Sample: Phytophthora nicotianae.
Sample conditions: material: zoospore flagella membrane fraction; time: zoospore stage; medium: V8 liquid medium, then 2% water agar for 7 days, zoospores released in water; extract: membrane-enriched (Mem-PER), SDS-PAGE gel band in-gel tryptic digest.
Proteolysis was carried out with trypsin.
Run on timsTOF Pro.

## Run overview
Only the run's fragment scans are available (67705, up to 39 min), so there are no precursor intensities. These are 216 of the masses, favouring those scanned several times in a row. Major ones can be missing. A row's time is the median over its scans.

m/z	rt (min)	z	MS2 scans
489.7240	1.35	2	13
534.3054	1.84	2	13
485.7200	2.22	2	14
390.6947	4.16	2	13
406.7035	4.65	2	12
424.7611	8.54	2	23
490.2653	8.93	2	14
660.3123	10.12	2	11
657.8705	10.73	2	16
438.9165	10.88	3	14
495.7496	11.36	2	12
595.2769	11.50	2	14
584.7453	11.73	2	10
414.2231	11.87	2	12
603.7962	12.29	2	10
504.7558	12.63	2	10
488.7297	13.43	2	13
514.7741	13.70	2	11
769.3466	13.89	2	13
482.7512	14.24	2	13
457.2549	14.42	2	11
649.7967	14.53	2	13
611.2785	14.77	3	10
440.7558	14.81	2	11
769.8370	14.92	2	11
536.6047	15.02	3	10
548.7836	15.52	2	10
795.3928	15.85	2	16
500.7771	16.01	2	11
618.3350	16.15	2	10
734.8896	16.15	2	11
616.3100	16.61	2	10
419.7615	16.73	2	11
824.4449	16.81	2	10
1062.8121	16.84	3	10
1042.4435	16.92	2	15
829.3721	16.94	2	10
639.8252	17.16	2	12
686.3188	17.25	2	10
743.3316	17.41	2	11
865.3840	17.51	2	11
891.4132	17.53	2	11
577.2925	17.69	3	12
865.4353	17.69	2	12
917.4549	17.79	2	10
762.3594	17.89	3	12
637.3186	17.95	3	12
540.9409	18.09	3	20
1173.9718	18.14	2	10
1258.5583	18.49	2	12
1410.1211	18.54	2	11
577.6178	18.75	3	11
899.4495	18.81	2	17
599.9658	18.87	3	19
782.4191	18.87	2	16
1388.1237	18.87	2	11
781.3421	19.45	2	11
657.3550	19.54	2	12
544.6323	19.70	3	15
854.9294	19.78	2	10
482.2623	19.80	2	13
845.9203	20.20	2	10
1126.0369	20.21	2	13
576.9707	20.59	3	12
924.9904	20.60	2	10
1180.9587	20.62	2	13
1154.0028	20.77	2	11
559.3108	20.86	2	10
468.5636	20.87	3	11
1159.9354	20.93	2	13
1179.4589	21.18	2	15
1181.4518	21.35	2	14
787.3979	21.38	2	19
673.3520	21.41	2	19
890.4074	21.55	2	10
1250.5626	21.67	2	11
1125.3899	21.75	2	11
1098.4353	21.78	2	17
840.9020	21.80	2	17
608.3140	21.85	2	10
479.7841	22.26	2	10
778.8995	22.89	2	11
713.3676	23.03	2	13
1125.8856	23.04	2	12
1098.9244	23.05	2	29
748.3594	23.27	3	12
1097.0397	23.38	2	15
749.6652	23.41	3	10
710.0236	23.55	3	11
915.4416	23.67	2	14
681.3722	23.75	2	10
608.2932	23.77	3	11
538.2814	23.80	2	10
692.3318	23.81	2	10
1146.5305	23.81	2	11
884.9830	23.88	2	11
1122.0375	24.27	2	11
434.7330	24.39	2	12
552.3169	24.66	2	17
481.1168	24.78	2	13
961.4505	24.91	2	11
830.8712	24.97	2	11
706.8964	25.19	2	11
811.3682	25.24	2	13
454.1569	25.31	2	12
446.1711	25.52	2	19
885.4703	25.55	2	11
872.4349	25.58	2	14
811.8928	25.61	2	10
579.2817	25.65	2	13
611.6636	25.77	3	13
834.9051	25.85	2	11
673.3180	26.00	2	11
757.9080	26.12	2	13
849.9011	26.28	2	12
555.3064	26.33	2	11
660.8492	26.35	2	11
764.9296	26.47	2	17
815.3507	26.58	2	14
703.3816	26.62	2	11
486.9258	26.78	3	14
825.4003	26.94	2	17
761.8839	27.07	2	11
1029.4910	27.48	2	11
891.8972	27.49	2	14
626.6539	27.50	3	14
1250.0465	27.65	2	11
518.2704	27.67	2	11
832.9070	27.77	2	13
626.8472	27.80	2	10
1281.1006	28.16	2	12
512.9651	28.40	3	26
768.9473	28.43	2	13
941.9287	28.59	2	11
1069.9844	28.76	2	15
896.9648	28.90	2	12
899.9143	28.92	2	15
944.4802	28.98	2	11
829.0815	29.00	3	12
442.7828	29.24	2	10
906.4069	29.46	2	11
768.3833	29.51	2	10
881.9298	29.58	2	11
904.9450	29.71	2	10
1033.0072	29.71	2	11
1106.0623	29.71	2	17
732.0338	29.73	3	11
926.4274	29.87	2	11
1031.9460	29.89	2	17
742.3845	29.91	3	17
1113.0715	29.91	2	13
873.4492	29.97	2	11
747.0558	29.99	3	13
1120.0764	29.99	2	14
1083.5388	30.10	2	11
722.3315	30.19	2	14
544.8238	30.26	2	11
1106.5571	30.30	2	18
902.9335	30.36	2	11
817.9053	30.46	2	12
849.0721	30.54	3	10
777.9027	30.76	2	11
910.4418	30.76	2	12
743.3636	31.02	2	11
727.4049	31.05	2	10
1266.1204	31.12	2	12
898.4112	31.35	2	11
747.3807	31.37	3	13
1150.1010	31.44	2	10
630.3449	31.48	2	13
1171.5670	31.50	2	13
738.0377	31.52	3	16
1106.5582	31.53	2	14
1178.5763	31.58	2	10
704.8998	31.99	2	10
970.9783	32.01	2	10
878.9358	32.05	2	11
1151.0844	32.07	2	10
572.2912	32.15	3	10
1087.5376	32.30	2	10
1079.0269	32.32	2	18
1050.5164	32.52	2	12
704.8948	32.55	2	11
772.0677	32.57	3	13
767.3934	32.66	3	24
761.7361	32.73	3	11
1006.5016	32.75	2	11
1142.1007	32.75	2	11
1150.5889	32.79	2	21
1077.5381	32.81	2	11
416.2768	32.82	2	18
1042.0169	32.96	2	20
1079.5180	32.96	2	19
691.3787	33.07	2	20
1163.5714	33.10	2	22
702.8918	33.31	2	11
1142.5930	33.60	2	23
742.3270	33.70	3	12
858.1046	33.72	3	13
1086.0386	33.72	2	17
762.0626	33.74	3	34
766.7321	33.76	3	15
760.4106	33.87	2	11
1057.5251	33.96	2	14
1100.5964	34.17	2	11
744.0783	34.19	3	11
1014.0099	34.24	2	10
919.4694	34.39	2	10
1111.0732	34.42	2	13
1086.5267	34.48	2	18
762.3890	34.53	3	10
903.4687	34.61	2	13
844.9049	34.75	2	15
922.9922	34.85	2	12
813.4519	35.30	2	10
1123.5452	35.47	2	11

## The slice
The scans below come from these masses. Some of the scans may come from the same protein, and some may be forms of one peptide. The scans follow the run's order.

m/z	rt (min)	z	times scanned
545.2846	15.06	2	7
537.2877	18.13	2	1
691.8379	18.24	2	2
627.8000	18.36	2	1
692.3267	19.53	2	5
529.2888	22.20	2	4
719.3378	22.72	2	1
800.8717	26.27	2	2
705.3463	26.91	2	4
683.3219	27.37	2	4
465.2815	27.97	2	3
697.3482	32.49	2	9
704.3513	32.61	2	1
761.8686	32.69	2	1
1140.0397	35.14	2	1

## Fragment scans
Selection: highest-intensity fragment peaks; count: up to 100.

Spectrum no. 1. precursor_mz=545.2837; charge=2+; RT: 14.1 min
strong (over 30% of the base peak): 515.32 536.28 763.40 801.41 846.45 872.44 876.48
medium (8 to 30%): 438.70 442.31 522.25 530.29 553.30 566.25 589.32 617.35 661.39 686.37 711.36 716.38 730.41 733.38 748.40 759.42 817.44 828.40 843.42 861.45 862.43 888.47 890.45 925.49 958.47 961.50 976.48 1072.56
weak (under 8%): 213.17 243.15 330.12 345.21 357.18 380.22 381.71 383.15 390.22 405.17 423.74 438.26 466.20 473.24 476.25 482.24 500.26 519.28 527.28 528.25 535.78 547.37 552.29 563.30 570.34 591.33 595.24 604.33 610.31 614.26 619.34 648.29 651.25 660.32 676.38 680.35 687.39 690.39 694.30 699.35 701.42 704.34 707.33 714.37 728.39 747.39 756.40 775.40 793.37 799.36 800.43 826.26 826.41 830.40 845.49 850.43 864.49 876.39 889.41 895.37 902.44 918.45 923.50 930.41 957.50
Identified fragments: y3 +TPK 345.21, y5 +GI 515.32, y6 +W[Dioxidation] 733.38, y7 +Q 861.45, y8 +D 976.48, b3 +LDQ 357.18, y7-H2O 843.42, y8-H2O 958.47, b5-H2O 614.26, b7-H2O 828.40, precursor-H2O^2+ 536.28
Proposed peptides:
1. LDQW[Dioxidation]GITPK - highly likely, 90%
Protein: Lipase (AM587_10003767, W2GWB4)

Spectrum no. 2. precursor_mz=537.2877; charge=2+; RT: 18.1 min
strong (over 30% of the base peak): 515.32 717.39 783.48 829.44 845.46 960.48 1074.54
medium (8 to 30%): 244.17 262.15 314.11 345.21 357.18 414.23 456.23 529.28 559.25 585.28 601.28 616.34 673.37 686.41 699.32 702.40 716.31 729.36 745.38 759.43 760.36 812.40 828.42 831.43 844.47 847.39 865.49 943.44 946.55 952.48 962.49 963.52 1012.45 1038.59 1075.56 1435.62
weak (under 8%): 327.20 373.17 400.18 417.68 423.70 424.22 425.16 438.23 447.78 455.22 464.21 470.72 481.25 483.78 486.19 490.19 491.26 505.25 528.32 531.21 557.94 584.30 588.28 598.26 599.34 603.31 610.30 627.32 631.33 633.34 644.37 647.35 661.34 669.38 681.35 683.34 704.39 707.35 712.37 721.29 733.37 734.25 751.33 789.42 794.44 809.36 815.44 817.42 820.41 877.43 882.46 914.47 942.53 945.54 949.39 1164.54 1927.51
Relative to scan 1, this peptide measures about 15.99 Da lighter. Recurring here: scan 1's b3, y3 and y5. Shifted by that mass: that scan's y6 to 717.39, y7 to 845.46, y8 to 960.48.
Identified fragments: y2 +PK 244.17, y3 +T 345.21, y5 +GI 515.32, y6 +W[Oxidation] 717.39, y7 +Q 845.46, y8 +D 960.48, b3 +LDQ 357.18, b4 +W[Oxidation] 559.25, b6 +GI 729.36, y3-H2O 327.20, y7-NH3 828.42, y7-H2O^2+ 414.23, y8-NH3 943.44, b5-H2O 598.26, b7-H2O 812.40
Proposed peptides:
1. LDQW[Oxidation]GITPK - highly likely, 90%
Protein: Lipase (AM587_10003767, W2GWB4)

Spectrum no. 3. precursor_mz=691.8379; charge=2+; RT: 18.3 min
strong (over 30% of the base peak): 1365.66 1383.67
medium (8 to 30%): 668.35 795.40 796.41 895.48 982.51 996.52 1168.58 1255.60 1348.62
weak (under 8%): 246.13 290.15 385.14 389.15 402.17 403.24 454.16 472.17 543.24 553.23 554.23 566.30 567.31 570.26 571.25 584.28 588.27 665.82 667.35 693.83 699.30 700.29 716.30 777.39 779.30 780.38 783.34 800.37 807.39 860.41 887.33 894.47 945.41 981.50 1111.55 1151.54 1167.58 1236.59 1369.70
Identified fragments: y2 +DR 290.15, y3 +L 403.24, y4 +Y 566.30, y5 +T 667.35, y6 +Q 795.40, y7 +V 894.47, y8 +S 981.50, y10 +GE 1167.58, y10^2+ 584.28, b4 402.17, b6 +SV 588.27, y6-H2O 777.39, y11-H2O 1236.59, b4-NH3 385.14, b5-NH3 472.17, b6-H2O 570.26, b7-NH3 699.30
Proposed peptides:
1. QSGESVQTYLDR - highly likely, 90%
Protein: Lipase (AM587_10003767, W2GWB4)

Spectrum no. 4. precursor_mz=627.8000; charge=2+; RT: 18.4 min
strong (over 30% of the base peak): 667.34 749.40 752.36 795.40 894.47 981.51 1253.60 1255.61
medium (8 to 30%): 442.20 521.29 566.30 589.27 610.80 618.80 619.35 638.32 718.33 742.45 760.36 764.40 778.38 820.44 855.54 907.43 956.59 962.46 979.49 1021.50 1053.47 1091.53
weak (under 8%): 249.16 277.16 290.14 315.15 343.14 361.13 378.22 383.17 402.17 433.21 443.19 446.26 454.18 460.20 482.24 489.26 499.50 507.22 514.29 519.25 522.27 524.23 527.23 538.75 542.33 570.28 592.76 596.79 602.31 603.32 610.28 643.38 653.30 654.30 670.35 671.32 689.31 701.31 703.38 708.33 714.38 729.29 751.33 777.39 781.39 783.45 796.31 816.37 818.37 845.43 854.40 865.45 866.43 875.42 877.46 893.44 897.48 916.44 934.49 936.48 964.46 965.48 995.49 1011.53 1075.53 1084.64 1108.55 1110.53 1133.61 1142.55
Compared with scan 3, this peptide measures about 128.08 Da lighter. Shared peaks include that scan's y2, y4, y5, y6, y7 and y8. Shifted by that mass: scan 3's b6 to 460.20 (b5 here).
Identified fragments: y2 +DR 290.14, y4 +YL 566.30, y5 +T 667.34, y6 +Q 795.40, y7 +V 894.47, y8 +S 981.51, y9 +E 1110.53, b4 361.13, b5 +V 460.20, b7 +QT 689.31, y6-H2O 777.39, y6-NH3 778.38, y7-NH3 877.46, y8-NH3 964.46, b5-H2O 442.20, precursor-H2O^2+ 618.80
Proposed peptides:
1. SGESVQTYLDR - almost certain, 99%
Protein: Lipase (AM587_10003767, W2GWB4)

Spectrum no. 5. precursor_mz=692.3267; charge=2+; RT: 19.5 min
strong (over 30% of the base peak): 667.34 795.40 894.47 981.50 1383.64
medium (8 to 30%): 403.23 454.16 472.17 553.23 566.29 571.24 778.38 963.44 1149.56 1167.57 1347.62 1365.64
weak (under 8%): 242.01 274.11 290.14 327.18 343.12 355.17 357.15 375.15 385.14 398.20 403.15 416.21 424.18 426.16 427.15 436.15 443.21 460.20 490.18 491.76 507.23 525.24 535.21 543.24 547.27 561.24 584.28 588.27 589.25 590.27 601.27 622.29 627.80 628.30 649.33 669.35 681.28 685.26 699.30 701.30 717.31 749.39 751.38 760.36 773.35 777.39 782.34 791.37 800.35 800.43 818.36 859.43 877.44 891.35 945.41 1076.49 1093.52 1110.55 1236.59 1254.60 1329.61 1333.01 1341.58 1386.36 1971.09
Compared with scan 3, this peptide measures about 0.98 Da heavier. Recurring here: that scan's y3, y4, y5, y6, y7, y8, y10 and y10^2+. Shifted by that mass: that scan's b4 to 403.15, b6 to 589.25.
Identified fragments: y2 +DR 290.14, y3 +L 403.23, y4 +Y 566.29, y5 +T 667.34, y6 +Q 795.40, y6^2+ 398.20, y7 +V 894.47, y8 +S 981.50, y9 +E 1110.55, y10 +G 1167.57, y10^2+ 584.28, y11 +S 1254.60, y11^2+ 627.80, b4 403.15, b5 +S 490.18, b6 +V 589.25, b7 +Q 717.31, b8 +T 818.36, y5-H2O 649.33, y6-H2O 777.39, y6-NH3 778.38, y7-NH3 877.44, y9-NH3 1093.52, y9-NH3^2+ 547.27, y10-H2O 1149.56, y11-H2O 1236.59, b4-H2O 385.14, b5-H2O 472.17, b6-H2O 571.24, b7-H2O 699.30, b8-H2O 800.35, b10-H2O 1076.49, a4 375.15, precursor 1383.64, internal-SVQT 416.21
Proposed peptides:
1. Q[Deamidated]SGESVQTYLDR - almost certain, 99%
Protein: Lipase (AM587_10003767, W2GWB4)

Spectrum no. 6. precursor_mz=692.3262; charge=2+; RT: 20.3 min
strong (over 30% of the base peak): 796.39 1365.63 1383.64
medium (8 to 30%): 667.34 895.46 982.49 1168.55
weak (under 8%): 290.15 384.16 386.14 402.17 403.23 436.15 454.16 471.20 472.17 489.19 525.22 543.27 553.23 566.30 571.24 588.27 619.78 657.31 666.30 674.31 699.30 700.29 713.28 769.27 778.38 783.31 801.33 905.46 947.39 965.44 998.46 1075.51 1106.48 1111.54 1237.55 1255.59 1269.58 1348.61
Same precursor as scan 5. A modification may sit on another residue here, which would move the fragments between the two sites. Recurring here: scan 5's y2, y3, y4 and y5.
Identified fragments: y2 +DR 290.15, y3 +L 403.23, y4 +Y 566.30, y5 +T 667.34, y6 +Q[Deamidated] 796.39, y7 +V 895.46, y8 +S 982.49, y9 +E 1111.54, y10 +G 1168.55, y11 +S 1255.59, b4 402.17, b5 +S 489.19, b6 +V 588.27, y6-H2O 778.38, y11-NH3^2+ 619.78, b5-NH3 472.17, b6-NH3 571.24, b7-H2O 699.30, b7-NH3 700.29, b8-NH3 801.33, precursor 1383.64
Proposed peptides:
1. QSGESVQ[Deamidated]TYLDR - almost certain, 99%
Protein: Lipase (AM587_10003767, W2GWB4)

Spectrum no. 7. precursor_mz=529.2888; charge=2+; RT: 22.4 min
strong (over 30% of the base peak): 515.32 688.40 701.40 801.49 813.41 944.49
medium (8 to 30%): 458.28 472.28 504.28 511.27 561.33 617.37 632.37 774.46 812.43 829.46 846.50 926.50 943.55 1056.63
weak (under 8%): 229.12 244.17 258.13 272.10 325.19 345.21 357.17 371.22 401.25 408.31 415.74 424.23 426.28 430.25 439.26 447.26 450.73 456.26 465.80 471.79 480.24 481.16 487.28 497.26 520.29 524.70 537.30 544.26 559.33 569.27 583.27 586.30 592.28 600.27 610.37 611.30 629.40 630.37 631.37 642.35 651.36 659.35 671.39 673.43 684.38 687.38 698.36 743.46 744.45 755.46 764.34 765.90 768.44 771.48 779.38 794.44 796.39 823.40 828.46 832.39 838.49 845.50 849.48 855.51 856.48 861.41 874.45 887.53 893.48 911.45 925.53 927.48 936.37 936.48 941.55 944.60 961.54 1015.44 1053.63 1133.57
Against scan 2, the neutral mass is about 16.00 Da lighter. The peaks in common include scan 2's b3, y2, y3 and y5. Moved by the same mass: scan 2's y6 to 701.40, y7 to 829.46, y8 to 944.49.
Identified fragments: y2 +PK 244.17, y3 +T 345.21, y5 +GI 515.32, y6 +W 701.40, y7 +Q 829.46, y8 +D 944.49, b2 +LD 229.12, b3 +Q 357.17, b5 +WG 600.27, b8 +ITP 911.45, y6-NH3 684.38, y7-NH3 812.43, b7-H2O 796.39
Proposed peptides:
1. LDQWGITPK - almost certain, 99%
Protein: Lipase (AM587_10003767, W2GWB4)

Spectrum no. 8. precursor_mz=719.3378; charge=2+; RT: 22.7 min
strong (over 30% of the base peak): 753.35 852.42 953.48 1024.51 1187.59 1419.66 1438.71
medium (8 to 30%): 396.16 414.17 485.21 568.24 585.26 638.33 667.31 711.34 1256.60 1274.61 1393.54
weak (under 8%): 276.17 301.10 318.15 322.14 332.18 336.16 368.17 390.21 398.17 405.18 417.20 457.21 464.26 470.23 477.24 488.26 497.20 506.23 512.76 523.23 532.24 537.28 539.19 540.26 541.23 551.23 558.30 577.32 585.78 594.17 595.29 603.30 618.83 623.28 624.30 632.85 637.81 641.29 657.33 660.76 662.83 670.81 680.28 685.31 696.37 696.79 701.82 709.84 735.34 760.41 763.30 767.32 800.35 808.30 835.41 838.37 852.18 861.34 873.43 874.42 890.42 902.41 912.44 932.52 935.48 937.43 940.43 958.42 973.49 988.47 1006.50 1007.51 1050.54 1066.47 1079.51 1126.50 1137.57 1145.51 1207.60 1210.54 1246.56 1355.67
Identified fragments: y2 +TR 276.17, y3 +N 390.21, y4 +F 537.28, y5 +T 638.33, y6 +D 753.35, y7 +V 852.42, y8 +T 953.48, y8^2+ 477.24, y9 +A 1024.51, y9^2+ 512.76, y10 +Y 1187.59, y11 +S 1274.61, y11^2+ 637.81, b3 +YSY 414.17, b4 +A 485.21, b7 +TVD 800.35, y6-H2O 735.34, y7-NH3 835.41, y9-H2O 1006.50, y10-NH3^2+ 585.78, y11-H2O 1256.60, b3-H2O 396.16, b5-H2O 568.24, b6-H2O 667.31, internal-YAT-H2O 318.15, internal-SYA 322.14, internal-YAT 336.16, internal-TVDT 417.20
Proposed peptides:
1. YSYATVDTFNTR - almost certain, 99%
Protein: Lipase (AM587_10003767, W2GWB4)

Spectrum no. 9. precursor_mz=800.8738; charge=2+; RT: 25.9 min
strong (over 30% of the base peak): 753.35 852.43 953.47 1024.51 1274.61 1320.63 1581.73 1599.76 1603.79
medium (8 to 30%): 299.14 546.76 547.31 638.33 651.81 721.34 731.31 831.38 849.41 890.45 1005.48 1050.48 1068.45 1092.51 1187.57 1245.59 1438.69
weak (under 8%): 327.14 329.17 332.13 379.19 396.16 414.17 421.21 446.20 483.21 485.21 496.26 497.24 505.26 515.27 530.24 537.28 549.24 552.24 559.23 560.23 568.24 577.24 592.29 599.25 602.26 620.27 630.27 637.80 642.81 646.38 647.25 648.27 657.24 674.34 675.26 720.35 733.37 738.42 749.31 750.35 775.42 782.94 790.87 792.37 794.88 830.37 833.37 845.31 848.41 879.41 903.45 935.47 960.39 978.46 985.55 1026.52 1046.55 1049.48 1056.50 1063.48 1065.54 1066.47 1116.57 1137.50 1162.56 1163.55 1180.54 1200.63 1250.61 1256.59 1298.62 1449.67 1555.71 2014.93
Compared with scan 8, the neutral mass is about 163.07 Da heavier. Recurring here: that scan's y5, y6, y7, y8, y9, y10, y11 and y11^2+. Moved by the same mass: scan 8's b3 to 577.24 (b4 here), b4 to 648.27 (b5 here).
Identified fragments: y4 537.28, y5 +T 638.33, y6 +D 753.35, y7 +V 852.43, y8 +T 953.47, y9 +A 1024.51, y10 +Y 1187.57, y11 +S 1274.61, y11^2+ 637.80, b3 +YYS 414.17, b4 +Y 577.24, b5 +A 648.27, b6 +T 749.31, y8-H2O 935.47, y11-H2O 1256.59, b3-H2O 396.16, b4-H2O 559.23, b6-H2O 731.31, b7-H2O 830.37, a2 299.14, a5 620.27, precursor-NH3^2+ 792.37, internal-YSYA 485.21
Proposed peptides:
1. YYSYATVDTFNTR - almost certain, 99%
Protein: Lipase (AM587_10003767, W2GWB4)

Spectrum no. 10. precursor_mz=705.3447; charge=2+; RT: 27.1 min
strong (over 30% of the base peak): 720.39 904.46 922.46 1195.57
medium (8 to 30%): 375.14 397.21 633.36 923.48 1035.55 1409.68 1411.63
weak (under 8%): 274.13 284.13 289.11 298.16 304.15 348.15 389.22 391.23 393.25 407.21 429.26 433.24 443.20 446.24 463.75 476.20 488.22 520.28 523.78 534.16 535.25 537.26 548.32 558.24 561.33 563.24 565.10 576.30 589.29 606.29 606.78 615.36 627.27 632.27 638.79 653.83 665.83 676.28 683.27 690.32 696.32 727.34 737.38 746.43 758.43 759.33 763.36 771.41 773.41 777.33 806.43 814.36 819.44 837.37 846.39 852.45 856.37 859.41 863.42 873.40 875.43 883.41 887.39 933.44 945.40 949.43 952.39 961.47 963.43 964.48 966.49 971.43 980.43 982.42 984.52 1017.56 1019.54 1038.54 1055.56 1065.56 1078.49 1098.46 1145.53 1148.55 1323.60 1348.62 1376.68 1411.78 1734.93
Identified fragments: y6 520.28, y7 +L 633.36, y8 +S 720.39, y9 +W[Oxidation] 922.46, y10 +L 1035.55, y11 +C[Carbamidomethyl] 1195.57, b3 +DVC[Carbamidomethyl] 375.14, b4 +L 488.22, b6 +W[Oxidation]S 777.33, b9 +LST 1078.49, y9-H2O 904.46, y11-H2O^2+ 589.29, b6-H2O 759.33, precursor 1409.68, internal-C[Carbamidomethyl]LW[Oxidation] 476.20
Proposed peptides:
1. DVC[Carbamidomethyl]LW[Oxidation]SLSTGGAK - highly likely, 90%
Protein: Lipase (AM587_10003767, W2GWB4)

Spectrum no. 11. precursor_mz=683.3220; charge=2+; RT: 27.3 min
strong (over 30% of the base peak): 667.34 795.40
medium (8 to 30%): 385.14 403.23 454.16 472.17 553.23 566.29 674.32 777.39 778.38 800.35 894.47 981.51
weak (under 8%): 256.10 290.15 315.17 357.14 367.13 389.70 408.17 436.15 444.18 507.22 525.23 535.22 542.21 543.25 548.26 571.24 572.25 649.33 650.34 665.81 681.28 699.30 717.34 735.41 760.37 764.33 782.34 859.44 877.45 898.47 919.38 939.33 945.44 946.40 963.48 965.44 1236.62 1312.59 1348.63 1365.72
Relative to scan 3, the neutral mass is about 17.03 Da lighter. Recurring here: scan 3's y2, y3, y4, y5, y6, y7 and y8. Moved by the same mass: that scan's b4 to 385.14, b6 to 571.24.
Identified fragments: y2 +DR 290.15, y3 +L 403.23, y4 +Y 566.29, y5 +T 667.34, y6 +Q 795.40, y7 +V 894.47, y8 +S 981.51, b3 +[Gln->pyro-Glu]-QSG 256.10, b4 +E 385.14, b5 +S 472.17, b6 +V 571.24, b7 +Q 699.30, b8 +T 800.35, y5-H2O 649.33, y6-H2O 777.39, y6-NH3 778.38, y6-NH3^2+ 389.70, y7-NH3 877.45, y8-H2O 963.48, b4-H2O 367.13, b5-H2O 454.16, b6-H2O 553.23, b7-H2O 681.28, b8-H2O 782.34, b9-NH3 946.40, a4 357.14, a6 543.25, precursor-H2O^2+ 674.32, internal-SVQ 315.17
Proposed peptides:
1. [Gln->pyro-Glu]-QSGESVQTYLDR - almost certain, 99%
Protein: Lipase (AM587_10003767, W2GWB4)

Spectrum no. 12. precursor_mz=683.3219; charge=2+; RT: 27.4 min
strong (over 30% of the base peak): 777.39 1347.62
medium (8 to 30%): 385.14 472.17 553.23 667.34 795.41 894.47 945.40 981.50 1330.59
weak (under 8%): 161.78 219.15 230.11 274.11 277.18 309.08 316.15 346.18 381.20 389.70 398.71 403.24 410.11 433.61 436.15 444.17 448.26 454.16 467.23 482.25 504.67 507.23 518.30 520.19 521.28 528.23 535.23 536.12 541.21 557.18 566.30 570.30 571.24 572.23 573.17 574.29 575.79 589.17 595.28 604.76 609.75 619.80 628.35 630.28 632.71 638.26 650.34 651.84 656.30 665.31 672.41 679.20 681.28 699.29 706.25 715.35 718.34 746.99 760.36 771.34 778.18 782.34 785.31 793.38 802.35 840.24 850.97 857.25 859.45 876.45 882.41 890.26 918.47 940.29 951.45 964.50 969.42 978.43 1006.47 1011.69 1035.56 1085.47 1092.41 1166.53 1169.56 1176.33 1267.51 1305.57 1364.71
The same precursor as scan 11 and at about the same time. Recurring here: scan 11's b6, b7, y3, y4, y5, y6, y7 and y8.
Identified fragments: y3 +LDR 403.24, y4 +Y 566.30, y5 +T 667.34, y6 +Q 795.41, y7 +V 894.47, y8 +S 981.50, b4 385.14, b5 +S 472.17, b6 +V 571.24, b7 +Q 699.29, y6-H2O 777.39, y6-NH3^2+ 389.70, y7-H2O 876.45, y8-H2O^2+ 482.25, b5-H2O 454.16, b6-H2O 553.23, b7-H2O 681.28, b8-H2O 782.34, b9-H2O 945.40, a5 444.17, internal-SGE 274.11
Proposed peptides:
1. [Gln->pyro-Glu]-QSGESVQTYLDR - almost certain, 99%
Protein: Lipase (AM587_10003767, W2GWB4)

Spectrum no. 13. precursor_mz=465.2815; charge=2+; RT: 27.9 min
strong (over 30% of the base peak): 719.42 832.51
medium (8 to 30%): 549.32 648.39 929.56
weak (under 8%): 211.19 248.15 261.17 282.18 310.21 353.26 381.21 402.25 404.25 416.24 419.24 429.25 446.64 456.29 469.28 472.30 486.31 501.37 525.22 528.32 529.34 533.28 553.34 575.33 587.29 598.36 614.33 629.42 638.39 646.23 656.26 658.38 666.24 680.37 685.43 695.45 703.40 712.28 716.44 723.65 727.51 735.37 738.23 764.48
Identified fragments: y4 402.25, y5 +F 549.32, y6 +V 648.39, y7 +A 719.42, y8 +L 832.51, b3 +PLA 282.18, b5 +VF 528.32, precursor 929.56
Proposed peptides:
1. PLAVFIGGR - almost certain, 99%
Protein: Lipase (AM587_10003767, W2GWB4)

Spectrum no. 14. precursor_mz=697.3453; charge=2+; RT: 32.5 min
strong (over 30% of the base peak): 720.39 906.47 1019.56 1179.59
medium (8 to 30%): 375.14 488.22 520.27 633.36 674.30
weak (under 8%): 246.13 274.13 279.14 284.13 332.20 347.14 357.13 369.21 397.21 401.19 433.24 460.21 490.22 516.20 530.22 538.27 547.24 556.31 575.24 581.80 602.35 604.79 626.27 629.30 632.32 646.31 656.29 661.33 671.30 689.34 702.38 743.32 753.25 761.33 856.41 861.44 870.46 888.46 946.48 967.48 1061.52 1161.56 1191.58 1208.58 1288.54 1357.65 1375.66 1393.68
Relative to scan 10, the neutral mass is about 16.00 Da lighter. Shared peaks include scan 10's b3, b4, y6, y7 and y8. Shifted by that mass: that scan's b6 to 761.33, y9 to 906.47, y10 to 1019.56, y11 to 1179.59.
Identified fragments: y4 332.20, y5 +T 433.24, y6 +S 520.27, y7 +L 633.36, y8 +S 720.39, y9 +W 906.47, y10 +L 1019.56, y11 +C[Carbamidomethyl] 1179.59, b3 +DVC[Carbamidomethyl] 375.14, b4 +L 488.22, b5 +W 674.30, b6 +S 761.33, y8-H2O 702.38, y9-H2O 888.46, b3-H2O 357.13, b5-H2O 656.29, b6-H2O 743.32, b7-H2O 856.41, a3 347.14, a5 646.31, precursor 1393.68
Proposed peptides:
1. DVC[Carbamidomethyl]LWSLSTGGAK - almost certain, 99%
Protein: Lipase (AM587_10003767, W2GWB4)

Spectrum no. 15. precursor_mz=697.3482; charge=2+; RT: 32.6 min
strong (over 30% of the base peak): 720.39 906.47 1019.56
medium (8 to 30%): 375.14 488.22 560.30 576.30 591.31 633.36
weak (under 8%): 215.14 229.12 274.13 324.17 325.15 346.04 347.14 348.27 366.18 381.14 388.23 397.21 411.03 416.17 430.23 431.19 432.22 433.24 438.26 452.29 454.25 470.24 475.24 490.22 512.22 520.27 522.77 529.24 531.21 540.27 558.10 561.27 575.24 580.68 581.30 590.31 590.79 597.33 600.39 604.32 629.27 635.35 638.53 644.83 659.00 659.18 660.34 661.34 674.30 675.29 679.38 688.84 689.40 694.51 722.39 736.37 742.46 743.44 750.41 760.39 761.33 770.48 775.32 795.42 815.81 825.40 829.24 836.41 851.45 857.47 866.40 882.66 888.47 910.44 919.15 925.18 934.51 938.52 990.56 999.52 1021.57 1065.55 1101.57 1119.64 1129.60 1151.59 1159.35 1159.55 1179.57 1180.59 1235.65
Same precursor as scan 14 and at about the same time. Recurring here: that scan's b6, y5, y6, y7, y8, y9, y10 and y11.
Identified fragments: y5 433.24, y6 +S 520.27, y7 +L 633.36, y8 +S 720.39, y9 +W 906.47, y10 +L 1019.56, y11 +C[Carbamidomethyl] 1179.57, b3 +DVC[Carbamidomethyl] 375.14, b4 +L 488.22, b5 +W 674.30, b6 +S 761.33, y9-H2O 888.47, y11-H2O^2+ 581.30, a3 347.14
Proposed peptides:
1. DVC[Carbamidomethyl]LWSLSTGGAK - almost certain, 99%
Protein: Lipase (AM587_10003767, W2GWB4)

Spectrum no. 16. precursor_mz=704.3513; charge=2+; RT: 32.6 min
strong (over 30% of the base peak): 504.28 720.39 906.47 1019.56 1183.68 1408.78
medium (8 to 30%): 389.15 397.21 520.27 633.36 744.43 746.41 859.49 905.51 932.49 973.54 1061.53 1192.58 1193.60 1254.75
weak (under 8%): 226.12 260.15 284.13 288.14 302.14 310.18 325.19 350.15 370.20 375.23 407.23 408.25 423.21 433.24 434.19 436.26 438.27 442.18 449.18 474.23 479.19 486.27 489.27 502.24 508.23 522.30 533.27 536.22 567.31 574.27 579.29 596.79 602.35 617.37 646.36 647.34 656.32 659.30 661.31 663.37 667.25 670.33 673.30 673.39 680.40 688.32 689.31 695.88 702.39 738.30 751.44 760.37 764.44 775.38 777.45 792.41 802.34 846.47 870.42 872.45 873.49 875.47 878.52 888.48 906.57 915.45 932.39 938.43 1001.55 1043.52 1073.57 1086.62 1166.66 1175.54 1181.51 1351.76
Relative to scan 15, the neutral mass is about 14.01 Da heavier. Shared peaks include scan 15's y5, y6, y7, y8, y9 and y10. Moved by the same mass: that scan's b3 to 389.15, b5 to 688.32, y11 to 1193.60.
Identified fragments: y5 433.24, y6 +S 520.27, y7 +L 633.36, y8 +S 720.39, y9 +W 906.47, y10 +L 1019.56, y11 +C[Propionamide] 1193.60, b3 +DVC[Propionamide] 389.15, b4 +L 502.24, b5 +W 688.32, y8-H2O 702.39, y10-H2O 1001.55, b7-H2O 870.42
Proposed peptides:
1. DVC[Propionamide]LWSLSTGGAK - highly likely, 90%
Protein: Lipase (AM587_10003767, W2GWB4)

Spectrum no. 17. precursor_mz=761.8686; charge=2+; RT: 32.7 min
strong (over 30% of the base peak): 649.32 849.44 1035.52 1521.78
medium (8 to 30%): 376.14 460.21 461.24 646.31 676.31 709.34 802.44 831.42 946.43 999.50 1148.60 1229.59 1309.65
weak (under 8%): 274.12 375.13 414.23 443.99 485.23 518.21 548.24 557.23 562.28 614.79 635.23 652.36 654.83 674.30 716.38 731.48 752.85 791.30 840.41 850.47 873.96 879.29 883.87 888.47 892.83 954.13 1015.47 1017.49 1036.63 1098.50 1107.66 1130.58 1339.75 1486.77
Compared with scan 15, this peptide measures about 129.04 Da heavier. Recurring here: scan 15's b3 and b5. Moved by the same mass: that scan's y5 to 562.28 (y6 here), y6 to 649.32 (y7 here), y8 to 849.44 (y9 here), y9 to 1035.52 (y10 here), y10 to 1148.60 (y11 here).
Identified fragments: y5 461.24, y6 +T 562.28, y7 +S 649.32, y9 +SL 849.44, y10 +W 1035.52, y11 +L 1148.60, y12^2+ +C[Carbamidomethyl] 654.83, b3 +DVC[Carbamidomethyl] 375.13, b5 +LW 674.30, y9-H2O 831.42, y10-H2O 1017.49, y11-H2O 1130.58, y12-NH3^2+ 646.31, precursor-H2O^2+ 752.85, internal-C[Carbamidomethyl]L 274.12
Proposed peptides:
1. DVC[Carbamidomethyl]LWSLSTGGAKE - almost certain, 99%
Protein: Lipase (AM587_10003767, W2GWB4)

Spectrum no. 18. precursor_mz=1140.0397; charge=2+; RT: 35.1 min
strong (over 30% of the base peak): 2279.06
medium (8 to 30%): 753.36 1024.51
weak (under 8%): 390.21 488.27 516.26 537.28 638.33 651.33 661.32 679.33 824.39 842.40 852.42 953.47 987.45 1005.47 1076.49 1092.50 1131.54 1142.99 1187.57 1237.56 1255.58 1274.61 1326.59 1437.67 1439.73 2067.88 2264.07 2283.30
Against scan 9, the neutral mass is about 678.33 Da heavier. The peaks in common include that scan's y4, y5, y6, y7, y8, y9, y10 and y11. Shifted by that mass: that scan's b3 to 1092.50 (b9 here), b5 to 1326.59 (b11 here).
Identified fragments: y3 +NTR 390.21, y4 +F 537.28, y5 +T 638.33, y6 +D 753.36, y7 +V 852.42, y8 +T 953.47, y9 +A 1024.51, y10 +Y 1187.57, y11 +S 1274.61, y12 +Y 1437.67, b5 516.26, b6 +Y 679.33, b7 +Y 842.40, b8 +Y 1005.47, b9 +S 1092.50, b11 +YA 1326.59, b6-H2O 661.32, b7-H2O 824.39, b8-H2O 987.45, b10-H2O 1237.56, a5 488.27, precursor-NH3^2+ 1131.54, precursor 2279.06
Proposed peptides:
1. TLSDVYYYSYATVDTFNTR - almost certain, 99%
Protein: Lipase (AM587_10003767, W2GWB4)

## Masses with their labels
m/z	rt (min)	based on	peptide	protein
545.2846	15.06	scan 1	LDQW[Dioxidation]GITPK	Lipase (W2GWB4)
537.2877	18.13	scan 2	LDQW[Oxidation]GITPK	Lipase (W2GWB4)
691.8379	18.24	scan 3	QSGESVQTYLDR	Lipase (W2GWB4)
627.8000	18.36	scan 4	SGESVQTYLDR	Lipase (W2GWB4)
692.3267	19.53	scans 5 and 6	Q[Deamidated]SGESVQTYLDR	Lipase (W2GWB4)
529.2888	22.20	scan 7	LDQWGITPK	Lipase (W2GWB4)
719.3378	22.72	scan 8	YSYATVDTFNTR	Lipase (W2GWB4)
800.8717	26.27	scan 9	YYSYATVDTFNTR	Lipase (W2GWB4)
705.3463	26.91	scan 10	DVC[Carbamidomethyl]LW[Oxidation]SLSTGGAK	Lipase (W2GWB4)
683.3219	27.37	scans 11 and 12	[Gln->pyro-Glu]-QSGESVQTYLDR	Lipase (W2GWB4)
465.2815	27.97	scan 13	PLAVFIGGR	Lipase (W2GWB4)
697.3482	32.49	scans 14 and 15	DVC[Carbamidomethyl]LWSLSTGGAK	Lipase (W2GWB4)
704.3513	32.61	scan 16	DVC[Propionamide]LWSLSTGGAK	Lipase (W2GWB4)
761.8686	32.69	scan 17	DVC[Carbamidomethyl]LWSLSTGGAKE	Lipase (W2GWB4)
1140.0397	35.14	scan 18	TLSDVYYYSYATVDTFNTR	Lipase (W2GWB4)

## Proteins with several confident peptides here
- Scans 1, 2, 3, 4, 5, 6, 7, 8, 9, 10, 11, 12, 13, 14, 15, 16, 17 and 18: 9 peptides of Lipase (AM587_10003767, W2GWB4). These scans cover residues 229-249, 262-275, 282-300 and 321-329 of its 479 residues.